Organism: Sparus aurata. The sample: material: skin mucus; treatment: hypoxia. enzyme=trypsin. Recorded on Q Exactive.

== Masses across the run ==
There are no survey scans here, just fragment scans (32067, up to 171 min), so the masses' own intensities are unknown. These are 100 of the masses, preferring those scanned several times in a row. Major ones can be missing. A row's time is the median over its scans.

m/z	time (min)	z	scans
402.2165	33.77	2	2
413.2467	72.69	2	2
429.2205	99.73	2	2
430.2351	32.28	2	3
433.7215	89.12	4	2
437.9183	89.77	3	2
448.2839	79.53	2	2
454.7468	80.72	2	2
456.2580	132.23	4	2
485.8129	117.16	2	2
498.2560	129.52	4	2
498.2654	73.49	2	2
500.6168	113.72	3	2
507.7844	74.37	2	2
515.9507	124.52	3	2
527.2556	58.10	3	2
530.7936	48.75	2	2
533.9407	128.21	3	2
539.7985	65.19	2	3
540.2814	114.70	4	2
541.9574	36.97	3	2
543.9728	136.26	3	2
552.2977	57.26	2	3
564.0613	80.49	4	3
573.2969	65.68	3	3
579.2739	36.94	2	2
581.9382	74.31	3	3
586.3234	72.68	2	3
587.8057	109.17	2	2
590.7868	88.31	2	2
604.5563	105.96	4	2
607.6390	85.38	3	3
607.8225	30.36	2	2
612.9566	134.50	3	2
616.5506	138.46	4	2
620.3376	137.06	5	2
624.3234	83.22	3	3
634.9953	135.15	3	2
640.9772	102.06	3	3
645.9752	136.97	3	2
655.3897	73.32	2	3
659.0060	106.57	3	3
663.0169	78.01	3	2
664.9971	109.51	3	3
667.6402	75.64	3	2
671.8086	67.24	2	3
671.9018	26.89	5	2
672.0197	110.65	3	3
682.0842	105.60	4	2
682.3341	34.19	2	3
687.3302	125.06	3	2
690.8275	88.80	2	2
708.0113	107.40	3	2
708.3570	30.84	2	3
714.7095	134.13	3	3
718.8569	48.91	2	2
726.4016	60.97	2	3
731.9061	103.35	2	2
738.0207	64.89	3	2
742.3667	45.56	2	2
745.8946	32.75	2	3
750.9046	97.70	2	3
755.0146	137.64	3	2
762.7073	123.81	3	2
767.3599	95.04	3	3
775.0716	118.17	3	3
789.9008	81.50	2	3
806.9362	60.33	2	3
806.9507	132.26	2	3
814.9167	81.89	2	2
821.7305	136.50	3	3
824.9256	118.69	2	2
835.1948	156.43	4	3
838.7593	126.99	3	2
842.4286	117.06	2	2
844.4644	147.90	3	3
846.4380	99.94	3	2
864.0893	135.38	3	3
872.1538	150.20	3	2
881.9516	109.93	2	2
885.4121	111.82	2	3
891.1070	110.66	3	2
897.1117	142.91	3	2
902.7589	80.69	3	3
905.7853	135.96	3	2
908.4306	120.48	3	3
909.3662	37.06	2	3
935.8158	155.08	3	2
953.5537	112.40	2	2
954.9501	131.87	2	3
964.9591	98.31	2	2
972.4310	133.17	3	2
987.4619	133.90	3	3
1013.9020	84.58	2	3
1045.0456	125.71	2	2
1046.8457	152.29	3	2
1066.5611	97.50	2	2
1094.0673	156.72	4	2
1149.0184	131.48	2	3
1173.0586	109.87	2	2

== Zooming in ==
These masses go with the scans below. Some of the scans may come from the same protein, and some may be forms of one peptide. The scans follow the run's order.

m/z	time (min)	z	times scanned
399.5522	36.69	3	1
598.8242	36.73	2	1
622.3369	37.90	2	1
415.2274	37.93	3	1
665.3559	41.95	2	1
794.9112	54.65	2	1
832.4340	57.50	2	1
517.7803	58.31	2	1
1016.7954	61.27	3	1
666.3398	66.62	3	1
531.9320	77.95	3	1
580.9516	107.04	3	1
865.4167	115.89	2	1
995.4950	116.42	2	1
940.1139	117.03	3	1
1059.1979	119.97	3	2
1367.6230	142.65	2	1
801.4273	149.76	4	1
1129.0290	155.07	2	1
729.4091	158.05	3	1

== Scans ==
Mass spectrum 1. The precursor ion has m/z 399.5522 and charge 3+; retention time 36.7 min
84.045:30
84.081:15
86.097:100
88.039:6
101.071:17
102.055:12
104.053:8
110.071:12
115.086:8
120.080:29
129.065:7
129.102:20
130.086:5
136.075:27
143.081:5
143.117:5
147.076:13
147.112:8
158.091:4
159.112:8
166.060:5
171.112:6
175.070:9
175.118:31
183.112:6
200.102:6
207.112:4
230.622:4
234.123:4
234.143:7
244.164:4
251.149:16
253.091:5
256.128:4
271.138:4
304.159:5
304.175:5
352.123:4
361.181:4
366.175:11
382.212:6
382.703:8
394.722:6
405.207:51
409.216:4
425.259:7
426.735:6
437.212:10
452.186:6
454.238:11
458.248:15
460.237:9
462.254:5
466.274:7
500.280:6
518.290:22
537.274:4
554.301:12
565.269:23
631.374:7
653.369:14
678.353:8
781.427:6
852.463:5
Putative peptide: SSVAAQVEHLR (secure)
Peaks accounted for: imm E-H2O 84.05, imm L/I 86.10, imm Q 101.07, imm E 102.06, imm H 110.07, a2 147.08, y1-NH3 158.09, b2 175.07, y1 175.12, b3-H2O 256.13, AAQ internal 271.14, y6-H2O²⁺ 382.21, y6-NH3²⁺ 382.70, y3 425.26, y7²⁺ 426.74, y8²⁺ 462.25, y4-NH3 537.27, y4 554.30, y5 653.37, y6 781.43, y7 852.46
Probably co-isolated: IHDAQLLTER [z=3] - b2 251.15, y2 304.16, b3 366.18, y3 405.21, b4 437.21, y4 518.29, b5 565.27, y5 631.37, b6 678.35

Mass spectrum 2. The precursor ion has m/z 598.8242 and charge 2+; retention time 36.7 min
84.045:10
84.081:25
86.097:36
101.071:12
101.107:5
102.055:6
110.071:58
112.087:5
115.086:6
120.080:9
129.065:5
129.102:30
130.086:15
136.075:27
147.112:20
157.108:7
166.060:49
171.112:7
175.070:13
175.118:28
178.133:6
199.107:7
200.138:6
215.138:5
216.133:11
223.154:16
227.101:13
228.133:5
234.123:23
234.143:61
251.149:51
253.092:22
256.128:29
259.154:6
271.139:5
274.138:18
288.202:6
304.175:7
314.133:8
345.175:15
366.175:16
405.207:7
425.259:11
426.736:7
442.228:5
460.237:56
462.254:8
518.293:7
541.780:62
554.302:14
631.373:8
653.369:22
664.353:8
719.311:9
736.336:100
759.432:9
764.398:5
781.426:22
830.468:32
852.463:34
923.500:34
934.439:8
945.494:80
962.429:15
The same neutral mass as scan 1, in a different charge state and at about the same time. Recurring here: that scan's y1, y3, y4, y5, y6, y7, y7²⁺ and y8²⁺.
Putative peptide: SSVAAQVEHLR (secure)
Peaks accounted for: imm E-H2O 84.05, imm L/I 86.10, imm Q 101.07, imm E 102.06, imm H 110.07, imm R-NH3 112.09, y1-H2O 157.11, b2 175.07, y1 175.12, b3-H2O 256.13, AAQ internal 271.14, b3 274.14, y2 288.20, b4 345.18, VEH internal 366.18, y3 425.26, y7²⁺ 426.74, y8²⁺ 462.25, y4 554.30, y5 653.37, y6-NH3 764.40, y6 781.43, y7 852.46, y8 923.50

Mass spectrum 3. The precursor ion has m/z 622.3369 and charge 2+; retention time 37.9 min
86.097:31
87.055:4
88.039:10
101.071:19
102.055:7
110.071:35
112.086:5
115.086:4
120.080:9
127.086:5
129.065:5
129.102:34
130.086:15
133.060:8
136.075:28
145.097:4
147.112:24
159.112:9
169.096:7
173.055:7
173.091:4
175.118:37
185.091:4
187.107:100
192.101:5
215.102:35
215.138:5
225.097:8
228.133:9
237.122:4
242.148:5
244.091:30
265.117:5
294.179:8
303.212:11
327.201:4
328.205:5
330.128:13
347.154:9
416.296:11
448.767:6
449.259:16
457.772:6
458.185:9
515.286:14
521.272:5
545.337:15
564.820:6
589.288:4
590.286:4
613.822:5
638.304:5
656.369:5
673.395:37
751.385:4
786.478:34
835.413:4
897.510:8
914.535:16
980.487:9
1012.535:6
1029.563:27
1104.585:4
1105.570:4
Putative peptide: DVDQLQEIKR (secure)
Peaks accounted for: imm L/I 86.10, a1 88.04, imm Q 101.07, imm E 102.06, imm R-NH3 112.09, y1 175.12, a2 187.11, b2 215.10, QL internal 242.15, DQ internal 244.09, y2 303.21, b3 330.13, y3 416.30, y7-H2O²⁺ 448.77, y7-NH3²⁺ 449.26, y7²⁺ 457.77, b4 458.19, y8²⁺ 515.29, y4 545.34, y9²⁺ 564.82, prec-NH3²⁺ 613.82, y5-NH3 656.37, y5 673.40, y6 786.48, y7-NH3 897.51, y7 914.54, y8-NH3 1012.54, y8 1029.56

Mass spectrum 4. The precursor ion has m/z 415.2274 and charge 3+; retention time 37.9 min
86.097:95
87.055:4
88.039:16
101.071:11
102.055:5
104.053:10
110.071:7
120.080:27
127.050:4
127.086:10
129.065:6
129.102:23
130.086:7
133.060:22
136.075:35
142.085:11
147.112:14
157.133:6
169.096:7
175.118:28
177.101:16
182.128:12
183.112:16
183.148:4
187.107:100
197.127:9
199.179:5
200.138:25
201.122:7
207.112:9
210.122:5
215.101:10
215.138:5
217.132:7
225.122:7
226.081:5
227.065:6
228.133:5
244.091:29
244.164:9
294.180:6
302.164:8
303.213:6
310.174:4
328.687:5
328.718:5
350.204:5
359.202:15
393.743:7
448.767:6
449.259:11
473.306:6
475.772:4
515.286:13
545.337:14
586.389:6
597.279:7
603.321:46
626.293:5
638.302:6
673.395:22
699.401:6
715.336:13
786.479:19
Same neutral mass as scan 3, in a different charge state and at about the same time. Shared peaks include that scan's b2, y1, y2, y4, y5, y6 and y8²⁺.
Putative peptide: DVDQLQEIKR (secure)
Peaks accounted for: imm L/I 86.10, a1 88.04, imm Q 101.07, imm E 102.06, y1 175.12, a2 187.11, y3-NH3²⁺ 200.14, b2 215.10, DQ internal 244.09, y2 303.21, y5-NH3²⁺ 328.69, y6²⁺ 393.74, y7-H2O²⁺ 448.77, y7-NH3²⁺ 449.26, y8²⁺ 515.29, y4 545.34, y5 673.40, y6 786.48

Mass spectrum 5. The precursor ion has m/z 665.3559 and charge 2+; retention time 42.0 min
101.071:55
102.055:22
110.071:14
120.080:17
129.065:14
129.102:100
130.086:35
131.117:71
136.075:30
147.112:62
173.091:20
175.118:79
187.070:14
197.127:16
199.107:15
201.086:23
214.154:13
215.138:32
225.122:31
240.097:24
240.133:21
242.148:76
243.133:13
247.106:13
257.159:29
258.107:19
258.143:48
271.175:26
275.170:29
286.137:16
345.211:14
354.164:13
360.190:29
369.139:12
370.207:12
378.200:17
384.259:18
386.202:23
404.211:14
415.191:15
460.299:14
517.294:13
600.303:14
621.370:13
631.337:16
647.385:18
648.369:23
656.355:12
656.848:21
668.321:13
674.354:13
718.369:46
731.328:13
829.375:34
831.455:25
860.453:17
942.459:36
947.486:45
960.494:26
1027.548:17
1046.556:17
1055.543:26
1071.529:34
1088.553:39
Putative peptide: LQQELSNIEQK (secure)
Peaks accounted for: imm Q 101.07, imm E 102.06, y1-H2O 129.10, y1-NH3 130.09, y1 147.11, a2 214.15, b2-NH3 225.12, b2 242.15, y2-H2O 257.16, y2-NH3 258.14, y2 275.17, b3 370.21, y3-H2O 386.20, y3 404.21, y4 517.29, y5 631.34, y6 718.37, y7 831.46, y8 960.49, y9-NH3 1071.53, y9 1088.55

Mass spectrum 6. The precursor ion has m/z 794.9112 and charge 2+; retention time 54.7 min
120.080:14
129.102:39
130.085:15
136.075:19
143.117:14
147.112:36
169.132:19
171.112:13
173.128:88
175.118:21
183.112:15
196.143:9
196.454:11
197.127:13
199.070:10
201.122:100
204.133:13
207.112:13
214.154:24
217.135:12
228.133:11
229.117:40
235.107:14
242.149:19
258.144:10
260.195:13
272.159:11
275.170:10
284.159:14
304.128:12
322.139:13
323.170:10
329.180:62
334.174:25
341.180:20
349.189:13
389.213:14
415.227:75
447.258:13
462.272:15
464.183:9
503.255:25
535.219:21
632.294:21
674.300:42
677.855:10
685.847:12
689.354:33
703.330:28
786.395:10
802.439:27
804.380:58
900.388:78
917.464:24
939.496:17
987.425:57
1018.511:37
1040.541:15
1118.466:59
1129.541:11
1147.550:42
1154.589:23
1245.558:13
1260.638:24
Putative peptide: TVQIETLTAENNQK (secure)
Peaks accounted for: y1-H2O 129.10, y1-NH3 130.09, y1 147.11, a2 173.13, b2-H2O 183.11, b2 201.12, QI-CO internal 214.15, VQ internal 228.13, QI internal 242.15, y2-NH3 258.14, y2 275.17, b3 329.18, y3 389.21, y4 503.26, y5 632.29, y12-H2O²⁺ 685.85, y6 703.33, prec-NH3²⁺ 786.40, y7 804.38, y8 917.46, y9 1018.51, y10-H2O 1129.54, y10 1147.55, y11 1260.64

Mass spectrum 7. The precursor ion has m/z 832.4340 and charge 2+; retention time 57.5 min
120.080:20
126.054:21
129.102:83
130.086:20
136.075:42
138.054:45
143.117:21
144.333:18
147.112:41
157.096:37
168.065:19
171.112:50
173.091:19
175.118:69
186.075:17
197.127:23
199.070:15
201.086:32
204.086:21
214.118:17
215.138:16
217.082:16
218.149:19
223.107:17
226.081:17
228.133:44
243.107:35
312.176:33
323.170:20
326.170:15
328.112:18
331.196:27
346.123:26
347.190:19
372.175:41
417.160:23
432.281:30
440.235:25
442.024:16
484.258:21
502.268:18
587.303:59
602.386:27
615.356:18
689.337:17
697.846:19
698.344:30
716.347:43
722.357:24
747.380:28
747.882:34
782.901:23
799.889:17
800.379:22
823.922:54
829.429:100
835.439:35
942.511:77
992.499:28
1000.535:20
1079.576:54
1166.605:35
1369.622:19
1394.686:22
Putative peptide: VAVNNSHLLEFQHR (secure)
Peaks accounted for: imm F 120.08, a2 143.12, b2 171.11, y1 175.12, VN internal 214.12, y2 312.18, y3 440.24, y4 587.30, y11-NH3²⁺ 689.34, y11²⁺ 697.85, y11²⁺ 13C 698.34, y5 716.35, b7 722.36, y12²⁺ 747.38, y12²⁺ 13C 747.88, y13²⁺ 782.90, prec-NH3²⁺ 823.92, y6 829.43, b8 835.44, y7 942.51, y8 1079.58, y9 1166.61, y11 1394.69

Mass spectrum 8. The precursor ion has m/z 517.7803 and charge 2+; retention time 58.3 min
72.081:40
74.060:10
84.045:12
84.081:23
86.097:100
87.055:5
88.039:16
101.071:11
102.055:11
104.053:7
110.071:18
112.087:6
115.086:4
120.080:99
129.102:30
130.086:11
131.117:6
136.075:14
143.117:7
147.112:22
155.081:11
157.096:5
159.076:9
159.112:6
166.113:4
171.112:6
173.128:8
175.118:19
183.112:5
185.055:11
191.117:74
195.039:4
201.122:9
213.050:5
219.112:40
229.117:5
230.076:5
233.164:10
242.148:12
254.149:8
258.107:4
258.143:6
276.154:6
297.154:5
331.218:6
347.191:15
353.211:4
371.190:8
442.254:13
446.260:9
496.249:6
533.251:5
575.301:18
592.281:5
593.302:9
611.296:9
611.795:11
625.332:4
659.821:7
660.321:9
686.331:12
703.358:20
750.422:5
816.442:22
Putative peptide: AFLQEVAEK (secure)
Peaks accounted for: imm V 72.08, imm E-H2O 84.05, imm K-NH3 84.08, imm L/I 86.10, imm Q 101.07, imm E 102.06, imm F 120.08, y1-H2O 129.10, y1-NH3 130.09, VA-CO internal 143.12, y1 147.11, VA internal 171.11, a2 191.12, EV-CO internal 201.12, b2 219.11, EV internal 229.12, LQ internal 242.15, QE internal 258.11, y2-H2O 258.14, y2 276.15, y3 347.19, LQE internal 371.19, y4 446.26, y5 575.30, y6-NH3 686.33, y6 703.36, y7 816.44

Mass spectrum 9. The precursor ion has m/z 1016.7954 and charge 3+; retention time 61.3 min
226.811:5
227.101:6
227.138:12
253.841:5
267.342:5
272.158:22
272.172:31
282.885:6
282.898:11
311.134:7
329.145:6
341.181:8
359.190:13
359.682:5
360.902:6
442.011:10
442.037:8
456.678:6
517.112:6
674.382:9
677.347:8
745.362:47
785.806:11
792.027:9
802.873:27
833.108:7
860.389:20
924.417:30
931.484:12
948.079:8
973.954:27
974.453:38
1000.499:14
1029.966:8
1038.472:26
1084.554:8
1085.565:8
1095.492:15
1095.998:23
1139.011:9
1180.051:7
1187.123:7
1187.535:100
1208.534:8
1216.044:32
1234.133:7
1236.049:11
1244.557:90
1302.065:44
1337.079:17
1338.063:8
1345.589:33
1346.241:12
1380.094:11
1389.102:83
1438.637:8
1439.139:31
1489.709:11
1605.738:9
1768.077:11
Putative peptide: TAVSSDGGPSNEVQDDGRSQEEEGSLLER (secure)
Peaks accounted for: b3 272.16, b4-H2O 341.18, b4 359.19, y6 674.38, y13²⁺ 745.36, y14²⁺ 802.87, y15²⁺ 860.39, y16²⁺ 924.42, y17²⁺ 973.95, y17²⁺ 13C 974.45, y18-NH3²⁺ 1029.97, y18²⁺ 1038.47, y19²⁺ 1095.49, y19²⁺ 13C 1096.00, y20²⁺ 1139.01, y21²⁺ 1187.54, y22²⁺ 1216.04, y23-NH3²⁺ 1236.05, y23²⁺ 1244.56, y24²⁺ 1302.07, y25-NH3²⁺ 1337.08, y25²⁺ 1345.59, y26-H2O²⁺ 1380.09, y26²⁺ 1389.10, y27²⁺ 1438.64, y13 1489.71

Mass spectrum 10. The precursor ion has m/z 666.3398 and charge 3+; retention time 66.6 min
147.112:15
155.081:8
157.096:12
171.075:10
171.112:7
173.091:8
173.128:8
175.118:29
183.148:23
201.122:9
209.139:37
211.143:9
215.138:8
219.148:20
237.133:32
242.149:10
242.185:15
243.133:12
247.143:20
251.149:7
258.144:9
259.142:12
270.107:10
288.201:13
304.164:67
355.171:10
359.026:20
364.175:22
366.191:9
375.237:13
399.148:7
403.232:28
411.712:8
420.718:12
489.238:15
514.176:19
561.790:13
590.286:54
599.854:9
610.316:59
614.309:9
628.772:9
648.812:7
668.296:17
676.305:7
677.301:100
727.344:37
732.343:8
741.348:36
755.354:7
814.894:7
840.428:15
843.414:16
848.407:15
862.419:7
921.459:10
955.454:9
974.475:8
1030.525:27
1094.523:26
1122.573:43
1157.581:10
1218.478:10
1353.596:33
Putative peptide: GVFVIKPGDEDIHTANER (secure)
Peaks accounted for: PG internal 155.08, b2 157.10, TA internal 173.09, y1 175.12, VF-CO internal 219.15, IK internal 242.19, VF internal 247.14, IH internal 251.15, PGD internal 270.11, b3 304.16, y6-H2O²⁺ 355.17, y6²⁺ 364.18, a4 375.24, PGDE internal 399.15, b4 403.23, y7-H2O²⁺ 411.71, y7²⁺ 420.72, y4 489.24, PGDED internal 514.18, y5 590.29, y16³⁺ 614.31, y11²⁺ 628.77, y12-H2O²⁺ 668.30, y12²⁺ 677.30, y6 727.34, y13-H2O²⁺ 732.34, y13²⁺ 741.35, y7 840.43, y8 955.45, b11 1157.58, y12 1353.60

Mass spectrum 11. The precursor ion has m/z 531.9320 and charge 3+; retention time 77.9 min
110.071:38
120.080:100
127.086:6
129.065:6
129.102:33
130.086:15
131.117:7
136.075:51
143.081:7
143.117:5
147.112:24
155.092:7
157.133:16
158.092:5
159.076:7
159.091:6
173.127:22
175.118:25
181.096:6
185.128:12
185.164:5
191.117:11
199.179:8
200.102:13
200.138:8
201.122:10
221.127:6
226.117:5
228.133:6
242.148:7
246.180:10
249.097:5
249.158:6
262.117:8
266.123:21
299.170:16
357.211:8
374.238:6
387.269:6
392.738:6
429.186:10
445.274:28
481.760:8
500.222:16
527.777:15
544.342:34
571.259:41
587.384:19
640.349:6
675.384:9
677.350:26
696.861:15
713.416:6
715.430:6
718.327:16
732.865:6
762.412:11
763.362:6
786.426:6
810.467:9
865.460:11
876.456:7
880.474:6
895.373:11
Putative peptide: HQYAAFNSMVAQVK (secure)
Peaks accounted for: imm H 110.07, imm F 120.08, y1-H2O 129.10, y1-NH3 130.09, imm Y 136.08, AA internal 143.08, y1 147.11, AQ internal 200.10, QV-CO internal 200.14, QV internal 228.13, y2 246.18, b2-NH3 249.10, FN internal 262.12, b2 266.12, VAQ internal 299.17, y3-NH3 357.21, y3 374.24, b3 429.19, y4 445.27, b4 500.22, y5 544.34, b5 571.26, y6 675.38, b6 718.33, y7 762.41, y8 876.46

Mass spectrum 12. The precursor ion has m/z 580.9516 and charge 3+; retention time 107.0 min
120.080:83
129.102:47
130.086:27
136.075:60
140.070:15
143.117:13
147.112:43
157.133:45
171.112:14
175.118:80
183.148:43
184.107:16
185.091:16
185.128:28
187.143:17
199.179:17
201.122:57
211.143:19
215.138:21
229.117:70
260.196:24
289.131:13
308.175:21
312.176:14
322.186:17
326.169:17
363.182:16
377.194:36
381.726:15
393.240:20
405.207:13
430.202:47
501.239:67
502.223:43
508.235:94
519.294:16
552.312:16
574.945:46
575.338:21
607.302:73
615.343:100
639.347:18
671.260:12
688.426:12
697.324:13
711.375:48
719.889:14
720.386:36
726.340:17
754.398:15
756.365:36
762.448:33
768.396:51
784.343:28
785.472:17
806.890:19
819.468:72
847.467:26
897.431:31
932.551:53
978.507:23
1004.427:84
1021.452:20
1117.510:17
Putative peptide: QTLERDYDIVMAMR (secure)
Peaks accounted for: imm Y 136.08, y1 175.12, y2-NH3 289.13, b3-NH3 326.17, b6-H2O²⁺ 363.18, y3 377.19, b8-H2O²⁺ 502.22, y4 508.24, prec-H2O³⁺ 574.95, y5 607.30, y6 720.39, b6-NH3 726.34, y12²⁺ 756.37, y13²⁺ 806.89, b8-NH3 1004.43, b8 1021.45, b9-NH3 1117.51

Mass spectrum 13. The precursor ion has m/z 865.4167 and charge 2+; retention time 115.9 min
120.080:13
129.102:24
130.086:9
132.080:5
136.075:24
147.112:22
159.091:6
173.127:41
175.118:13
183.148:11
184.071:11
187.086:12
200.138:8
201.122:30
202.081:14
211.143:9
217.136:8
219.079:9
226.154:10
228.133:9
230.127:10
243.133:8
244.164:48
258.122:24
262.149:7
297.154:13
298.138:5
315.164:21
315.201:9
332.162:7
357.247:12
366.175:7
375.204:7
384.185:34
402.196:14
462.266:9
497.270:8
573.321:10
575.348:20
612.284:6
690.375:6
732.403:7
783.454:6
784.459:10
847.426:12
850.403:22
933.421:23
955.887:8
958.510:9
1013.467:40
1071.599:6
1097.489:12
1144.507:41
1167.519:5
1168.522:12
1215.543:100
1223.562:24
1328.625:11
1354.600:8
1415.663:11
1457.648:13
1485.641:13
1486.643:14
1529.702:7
Putative peptide: SINSIAMYC(cam)DLSLSR (secure)
Peaks accounted for: imm Y 136.08, a2 173.13, y1 175.12, NS-H2O internal 184.07, IN-CO internal 200.14, b2 201.12, NS internal 202.08, IN internal 228.13, y2 262.15, b3-H2O 297.15, b3-NH3 298.14, b3 315.16, b4-H2O 384.19, b4 402.20, y4 462.27, b5-H2O 497.27, y5 575.35, y6 690.38, y7 850.40, y8 1013.47, y9 1144.51, y10 1215.54, y11 1328.63, y12 1415.66, y13 1529.70

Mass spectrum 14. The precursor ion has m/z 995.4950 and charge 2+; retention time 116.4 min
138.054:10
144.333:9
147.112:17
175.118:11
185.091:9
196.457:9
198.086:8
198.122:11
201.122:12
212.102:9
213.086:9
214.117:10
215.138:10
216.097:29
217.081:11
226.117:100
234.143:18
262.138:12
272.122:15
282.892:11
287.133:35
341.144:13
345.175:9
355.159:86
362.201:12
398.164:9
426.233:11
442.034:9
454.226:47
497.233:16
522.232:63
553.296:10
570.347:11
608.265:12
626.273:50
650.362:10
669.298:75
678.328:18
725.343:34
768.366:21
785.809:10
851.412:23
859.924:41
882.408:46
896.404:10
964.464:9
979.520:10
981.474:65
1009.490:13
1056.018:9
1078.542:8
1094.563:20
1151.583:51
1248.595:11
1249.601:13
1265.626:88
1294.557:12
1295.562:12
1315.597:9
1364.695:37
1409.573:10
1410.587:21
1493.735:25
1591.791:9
Putative peptide: VGDPQEVNGIVNVFC(cam)QSK (probable)
Peaks accounted for: y1 147.11, DP-CO internal 185.09, QS-H2O internal 198.09, PQ-CO internal 198.12, DP internal 213.09, VN internal 214.12, QS internal 216.10, PQ internal 226.12, y2 234.14, b3 272.12, DPQ internal 341.14, y3-NH3 345.18, PQE internal 355.16, y3 362.20, GDPQ internal 398.16, PQEV internal 454.23, b5 497.23, y4 522.23, b6-H2O 608.27, b6 626.27, y5 669.30, b7 725.34, y6 768.37, y15-NH3²⁺ 851.41, y15²⁺ 859.92, y7 882.41, b9 896.40, y8 981.47, b10 1009.49, y9 1094.56, y10 1151.58, y11-NH3 1248.60, y11-NH3 13C 1249.60, y11 1265.63, y12 1364.70, y13 1493.74

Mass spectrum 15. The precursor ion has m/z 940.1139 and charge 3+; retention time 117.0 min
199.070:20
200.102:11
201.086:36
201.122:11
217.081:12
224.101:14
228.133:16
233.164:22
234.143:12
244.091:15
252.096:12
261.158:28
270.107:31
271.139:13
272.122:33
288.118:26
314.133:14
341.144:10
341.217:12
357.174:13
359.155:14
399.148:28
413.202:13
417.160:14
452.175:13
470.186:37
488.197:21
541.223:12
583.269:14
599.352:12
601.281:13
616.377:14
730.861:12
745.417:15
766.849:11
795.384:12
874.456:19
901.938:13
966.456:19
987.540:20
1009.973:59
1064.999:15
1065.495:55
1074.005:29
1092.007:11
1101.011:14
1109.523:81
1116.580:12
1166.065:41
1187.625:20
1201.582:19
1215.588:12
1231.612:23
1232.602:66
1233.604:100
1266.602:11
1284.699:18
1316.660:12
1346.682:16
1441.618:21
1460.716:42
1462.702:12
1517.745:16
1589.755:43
Putative peptide: ESAEALAQSENVEGSEAELEEALREK (secure)
Peaks accounted for: b2-H2O 199.07, AQ internal 200.10, AE internal 201.09, b2 217.08, EN internal 244.09, b3-H2O 270.11, AEA internal 272.12, b3 288.12, SAEA internal 359.16, b4-H2O 399.15, b4 417.16, b5-H2O 470.19, b5 488.20, b6-H2O 583.27, y5-NH3 599.35, b6 601.28, y5 616.38, y13²⁺ 730.86, y6 745.42, y14²⁺ 795.38, y7 874.46, y16²⁺ 901.94, y17²⁺ 966.46, y8 987.54, y18²⁺ 1009.97, y19-H2O²⁺ 1065.00, y19-NH3²⁺ 1065.50, y19²⁺ 1074.01, y20-NH3²⁺ 1101.01, y20²⁺ 1109.52, y9 1116.58, y21²⁺ 1166.07, y10 1187.63, y22²⁺ 1201.58, y11 1316.66, y13 1460.72, y14 1589.76

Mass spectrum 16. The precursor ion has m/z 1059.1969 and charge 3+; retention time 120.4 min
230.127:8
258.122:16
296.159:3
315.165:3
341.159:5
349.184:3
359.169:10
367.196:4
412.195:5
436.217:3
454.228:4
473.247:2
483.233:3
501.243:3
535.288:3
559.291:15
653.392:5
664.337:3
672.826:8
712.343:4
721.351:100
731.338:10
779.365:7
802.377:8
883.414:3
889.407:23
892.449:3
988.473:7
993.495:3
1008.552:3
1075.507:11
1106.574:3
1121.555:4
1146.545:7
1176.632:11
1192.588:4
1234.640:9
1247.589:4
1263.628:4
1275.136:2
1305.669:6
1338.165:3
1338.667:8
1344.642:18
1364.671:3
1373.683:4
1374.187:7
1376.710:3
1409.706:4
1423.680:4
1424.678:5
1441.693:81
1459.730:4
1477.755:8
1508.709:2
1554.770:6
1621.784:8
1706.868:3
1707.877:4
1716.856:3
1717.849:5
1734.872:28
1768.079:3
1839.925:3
Putative peptide: WATAAGATLLDEHGNLLPPTASVSAGDNQAAR (secure)
Peaks accounted for: a2 230.13, b2 258.12, PPT internal 296.16, ATAA internal 315.17, b3-H2O 341.16, b3 359.17, PPTA internal 367.20, b4-H2O 412.20, PPTAS internal 454.23, a5 473.25, b5-H2O 483.23, b5 501.24, y5 559.29, y14²⁺ 672.83, b8-H2O 712.34, y15²⁺ 721.35, y7 731.34, y8 802.38, y9 889.41, y10 988.47, y11 1075.51, y12 1146.55, y13 1247.59, y27²⁺ 1338.17, y27²⁺ 13C 1338.67, y14 1344.64, y28-H2O²⁺ 1364.67, y28²⁺ 1373.68, y28²⁺ 13C 1374.19, y15-H2O 1423.68, y15-NH3 1424.68, y15 1441.69, y30²⁺ 1459.73, b15 1508.71, y16 1554.77, b16 1621.78, a17 1706.87, a17 13C 1707.88, b17-H2O 1716.86, b17-NH3 1717.85, b17 1734.87

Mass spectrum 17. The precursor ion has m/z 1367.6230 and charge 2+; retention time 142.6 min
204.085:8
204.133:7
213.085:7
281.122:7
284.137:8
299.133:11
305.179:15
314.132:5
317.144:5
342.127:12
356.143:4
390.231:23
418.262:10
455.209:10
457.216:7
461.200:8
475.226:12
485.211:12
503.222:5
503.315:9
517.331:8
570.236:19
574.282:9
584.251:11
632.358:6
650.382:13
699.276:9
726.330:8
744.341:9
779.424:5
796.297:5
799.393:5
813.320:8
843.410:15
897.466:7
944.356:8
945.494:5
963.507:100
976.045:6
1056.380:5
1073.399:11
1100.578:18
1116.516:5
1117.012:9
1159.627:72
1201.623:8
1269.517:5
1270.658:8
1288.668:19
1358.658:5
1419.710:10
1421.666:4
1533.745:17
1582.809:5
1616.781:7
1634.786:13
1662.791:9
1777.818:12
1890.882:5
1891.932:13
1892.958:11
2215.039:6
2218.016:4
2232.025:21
Putative peptide: AASSWPDELDENMEPVPSEFIGSVK (probable)
Peaks accounted for: PD internal 213.09, WP internal 284.14, b4-H2O 299.13, PSE internal 314.13, b4 317.14, PDE internal 342.13, y4 390.23, PDEL internal 455.21, PSEF internal 461.20, a5 475.23, b5-H2O 485.21, b5 503.22, y5 503.32, PDELD internal 570.24, PSEFI internal 574.28, y6 650.38, PDELDE internal 699.28, y7 779.42, y9-H2O 945.49, y9 963.51, y20²⁺ 1116.52, y20²⁺ 13C 1117.01, y11 1159.63, y12-H2O 1270.66, y12 1288.67, y13 1419.71, y14 1533.75, y15 1662.79, y16 1777.82, y20 2232.03
Probably co-isolated: YVWASHVGGTFTNITPEEIDVLTGK [z=2] - y2 204.13, y3 305.18, y4 418.26, y5 517.33, y6 632.36, b6 744.34, b7 843.41, y10 1100.58, y11 1201.62, b15 1634.79, b20 2218.02

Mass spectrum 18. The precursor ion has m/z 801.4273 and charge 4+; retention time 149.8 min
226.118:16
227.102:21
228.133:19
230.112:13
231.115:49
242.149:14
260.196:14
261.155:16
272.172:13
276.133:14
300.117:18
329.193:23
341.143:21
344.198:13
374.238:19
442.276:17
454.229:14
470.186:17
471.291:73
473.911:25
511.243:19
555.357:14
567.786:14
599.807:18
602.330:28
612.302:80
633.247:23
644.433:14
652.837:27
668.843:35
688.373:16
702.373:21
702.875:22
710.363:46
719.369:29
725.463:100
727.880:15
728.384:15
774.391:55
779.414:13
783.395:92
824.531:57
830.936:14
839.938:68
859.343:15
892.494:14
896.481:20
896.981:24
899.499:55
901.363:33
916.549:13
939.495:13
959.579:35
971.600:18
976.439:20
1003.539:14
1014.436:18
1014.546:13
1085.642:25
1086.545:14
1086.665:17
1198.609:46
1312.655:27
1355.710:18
Putative peptide: RDGIHSLLESDLTQLLVNPSDPTVMPLNK (secure)
Peaks accounted for: LN internal 228.13, TQ internal 230.11, VM internal 231.12, QL internal 242.15, y2 261.16, PSD internal 300.12, y3 374.24, y4 471.29, y11²⁺ 599.81, y5 602.33, b11²⁺ 612.30, b12²⁺ 668.84, b13-H2O²⁺ 710.36, b13²⁺ 719.37, b14-H2O²⁺ 774.39, b7 779.41, b14²⁺ 783.40, b15-H2O²⁺ 830.94, b15²⁺ 839.94, b8 892.49, b16²⁺ 896.48, b16²⁺ 13C 896.98, y8 899.50, y11 1198.61, y12 1312.66

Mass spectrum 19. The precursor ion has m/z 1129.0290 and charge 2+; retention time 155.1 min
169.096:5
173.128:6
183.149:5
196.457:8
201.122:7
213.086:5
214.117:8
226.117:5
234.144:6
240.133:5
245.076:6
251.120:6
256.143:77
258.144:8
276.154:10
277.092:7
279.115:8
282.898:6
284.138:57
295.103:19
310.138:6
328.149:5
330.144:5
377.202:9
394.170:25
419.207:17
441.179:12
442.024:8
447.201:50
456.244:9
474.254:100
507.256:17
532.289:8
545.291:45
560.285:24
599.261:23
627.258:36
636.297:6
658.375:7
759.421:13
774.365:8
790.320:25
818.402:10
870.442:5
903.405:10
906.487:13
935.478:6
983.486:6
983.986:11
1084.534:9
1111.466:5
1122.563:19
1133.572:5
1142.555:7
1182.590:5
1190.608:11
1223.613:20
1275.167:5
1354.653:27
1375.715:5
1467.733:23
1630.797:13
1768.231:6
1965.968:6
Putative peptide: C(pyrocam)TVPWYIMTSEFTLAPTEK (favoured)
Peaks accounted for: AP internal 169.10, TV-CO internal 173.13, TV internal 201.12, PW-CO internal 256.14, y2-H2O 258.14, y2 276.15, PW internal 284.14, PTE-H2O internal 310.14, PTE internal 328.15, y3 377.20, b4 441.18, PWY internal 447.20, y4-H2O 456.24, y4 474.25, y5 545.29, PWYI internal 560.29, a5 599.26, b5 627.26, y6 658.38, y7 759.42, b6 790.32, b7 903.41, y8 906.49, y10 1122.56, y11 1223.61, y12 1354.65, y13 1467.73, y14 1630.80

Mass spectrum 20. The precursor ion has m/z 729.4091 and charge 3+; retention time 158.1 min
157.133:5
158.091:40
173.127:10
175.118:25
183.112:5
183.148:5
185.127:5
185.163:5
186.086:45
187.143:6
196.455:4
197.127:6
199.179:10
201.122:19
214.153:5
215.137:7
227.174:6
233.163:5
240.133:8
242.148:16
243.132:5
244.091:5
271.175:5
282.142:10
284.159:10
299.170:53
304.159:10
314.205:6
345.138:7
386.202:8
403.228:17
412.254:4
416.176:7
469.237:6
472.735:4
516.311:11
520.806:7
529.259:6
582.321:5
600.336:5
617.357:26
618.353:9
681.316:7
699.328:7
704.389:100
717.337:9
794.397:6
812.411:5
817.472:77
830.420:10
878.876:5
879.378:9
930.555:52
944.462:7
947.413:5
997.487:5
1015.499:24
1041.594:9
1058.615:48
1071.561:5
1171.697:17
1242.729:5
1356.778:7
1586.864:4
Putative peptide: NAISTLTENALQLISTLVER (secure)
Peaks accounted for: AI-CO internal 157.13, a2 158.09, IS-CO internal 173.13, y1 175.12, IS-H2O internal 183.11, AI internal 185.13, b2 186.09, TL-CO internal 187.14, TL-H2O internal 197.13, LI-CO internal 199.18, IS internal 201.12, LQ-CO internal 214.15, TL internal 215.14, LI internal 227.17, LQ internal 242.15, EN internal 244.09, a3 271.18, b3-NH3 282.14, b3 299.17, y2 304.16, LIS internal 314.21, TEN internal 345.14, b4 386.20, y3 403.23, TENA internal 416.18, b5-H2O 469.24, y4 516.31, y9-H2O²⁺ 520.81, b6-H2O 582.32, b6 600.34, y5 617.36, y6 704.39, b8-H2O 812.41, y7 817.47, b8 830.42, y8 930.56, b9 944.46, b10-H2O 997.49, b10 1015.50, y9-NH3 1041.59, y9 1058.62, y10 1171.70, y11 1242.73, y12 1356.78, y14 1586.86

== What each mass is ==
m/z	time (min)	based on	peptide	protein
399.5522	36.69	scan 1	SSVAAQVEHLR	ASL
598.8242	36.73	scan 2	SSVAAQVEHLR	ASL
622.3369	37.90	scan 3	DVDQLQEIKR	ASL
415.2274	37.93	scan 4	DVDQLQEIKR	ASL
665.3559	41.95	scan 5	LQQELSNIEQK	AKAP9
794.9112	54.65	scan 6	TVQIETLTAENNQK	AKAP9
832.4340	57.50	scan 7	VAVNNSHLLEFQHR	Galectin (A0A671TPY3)
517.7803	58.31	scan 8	AFLQEVAEK	UAP1L1
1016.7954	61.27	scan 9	TAVSSDGGPSNEVQDDGRSQEEEGSLLER	AKAP9
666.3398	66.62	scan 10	GVFVIKPGDEDIHTANER	ASL
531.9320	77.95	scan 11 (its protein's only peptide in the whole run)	HQYAAFNSMVAQVK	rpz2 (rests on one peptide)
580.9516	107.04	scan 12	QTLERDYDIVMAMR	FASN
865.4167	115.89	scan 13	SINSIAMYC(cam)DLSLSR	Galectin (A0A671TPY3)
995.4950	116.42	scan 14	VGDPQEVNGIVNVFC(cam)QSK	FASN
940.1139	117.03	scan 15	ESAEALAQSENVEGSEAELEEALREK	AKAP9
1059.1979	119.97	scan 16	WATAAGATLLDEHGNLLPPTASVSAGDNQAAR	UAP1L1
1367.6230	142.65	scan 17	AASSWPDELDENMEPVPSEFIGSVK	UAP1L1
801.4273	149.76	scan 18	RDGIHSLLESDLTQLLVNPSDPTVMPLNK	FASN
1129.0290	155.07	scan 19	C(pyrocam)TVPWYIMTSEFTLAPTEK (uncertain)	UAP1L1, if the peptide is right
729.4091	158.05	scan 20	NAISTLTENALQLISTLVER	ASL

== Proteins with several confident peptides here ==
- Scans 1, 2, 3, 4, 10 and 20: 4 peptides of Argininosuccinate lyase (ASL, A0A671W5Y1). These scans cover residues 142-159, 192-211, 248-257 and 511-521 of its 529 residues.
- Scans 5, 6, 9 and 15: 4 peptides of A-kinase anchoring protein 9 (AKAP9, A0A671VW75). These scans cover residues 628-641, 1432-1442, 1493-1518 and 2266-2294 of its 2614 residues.
- Scans 7 and 13: 2 peptides of Galectin (LOC115597270, A0A671TPY3). These scans cover residues 237-250 and 256-270 of its 277 residues.
- Scans 8, 16 and 17: 3 peptides of UDP-N-acetylglucosamine pyrophosphorylase 1, like 1 (UAP1L1, A0A671YFM0). These scans cover residues 56-80, 336-344 and 431-462 of its 502 residues. Scan 19 may belong here too.
- Scans 12, 14 and 18: 3 peptides of Fatty acid synthase (FASN, A0A671VHI6). These scans cover residues 299-316, 2153-2166 and 2193-2221 of its 2493 residues.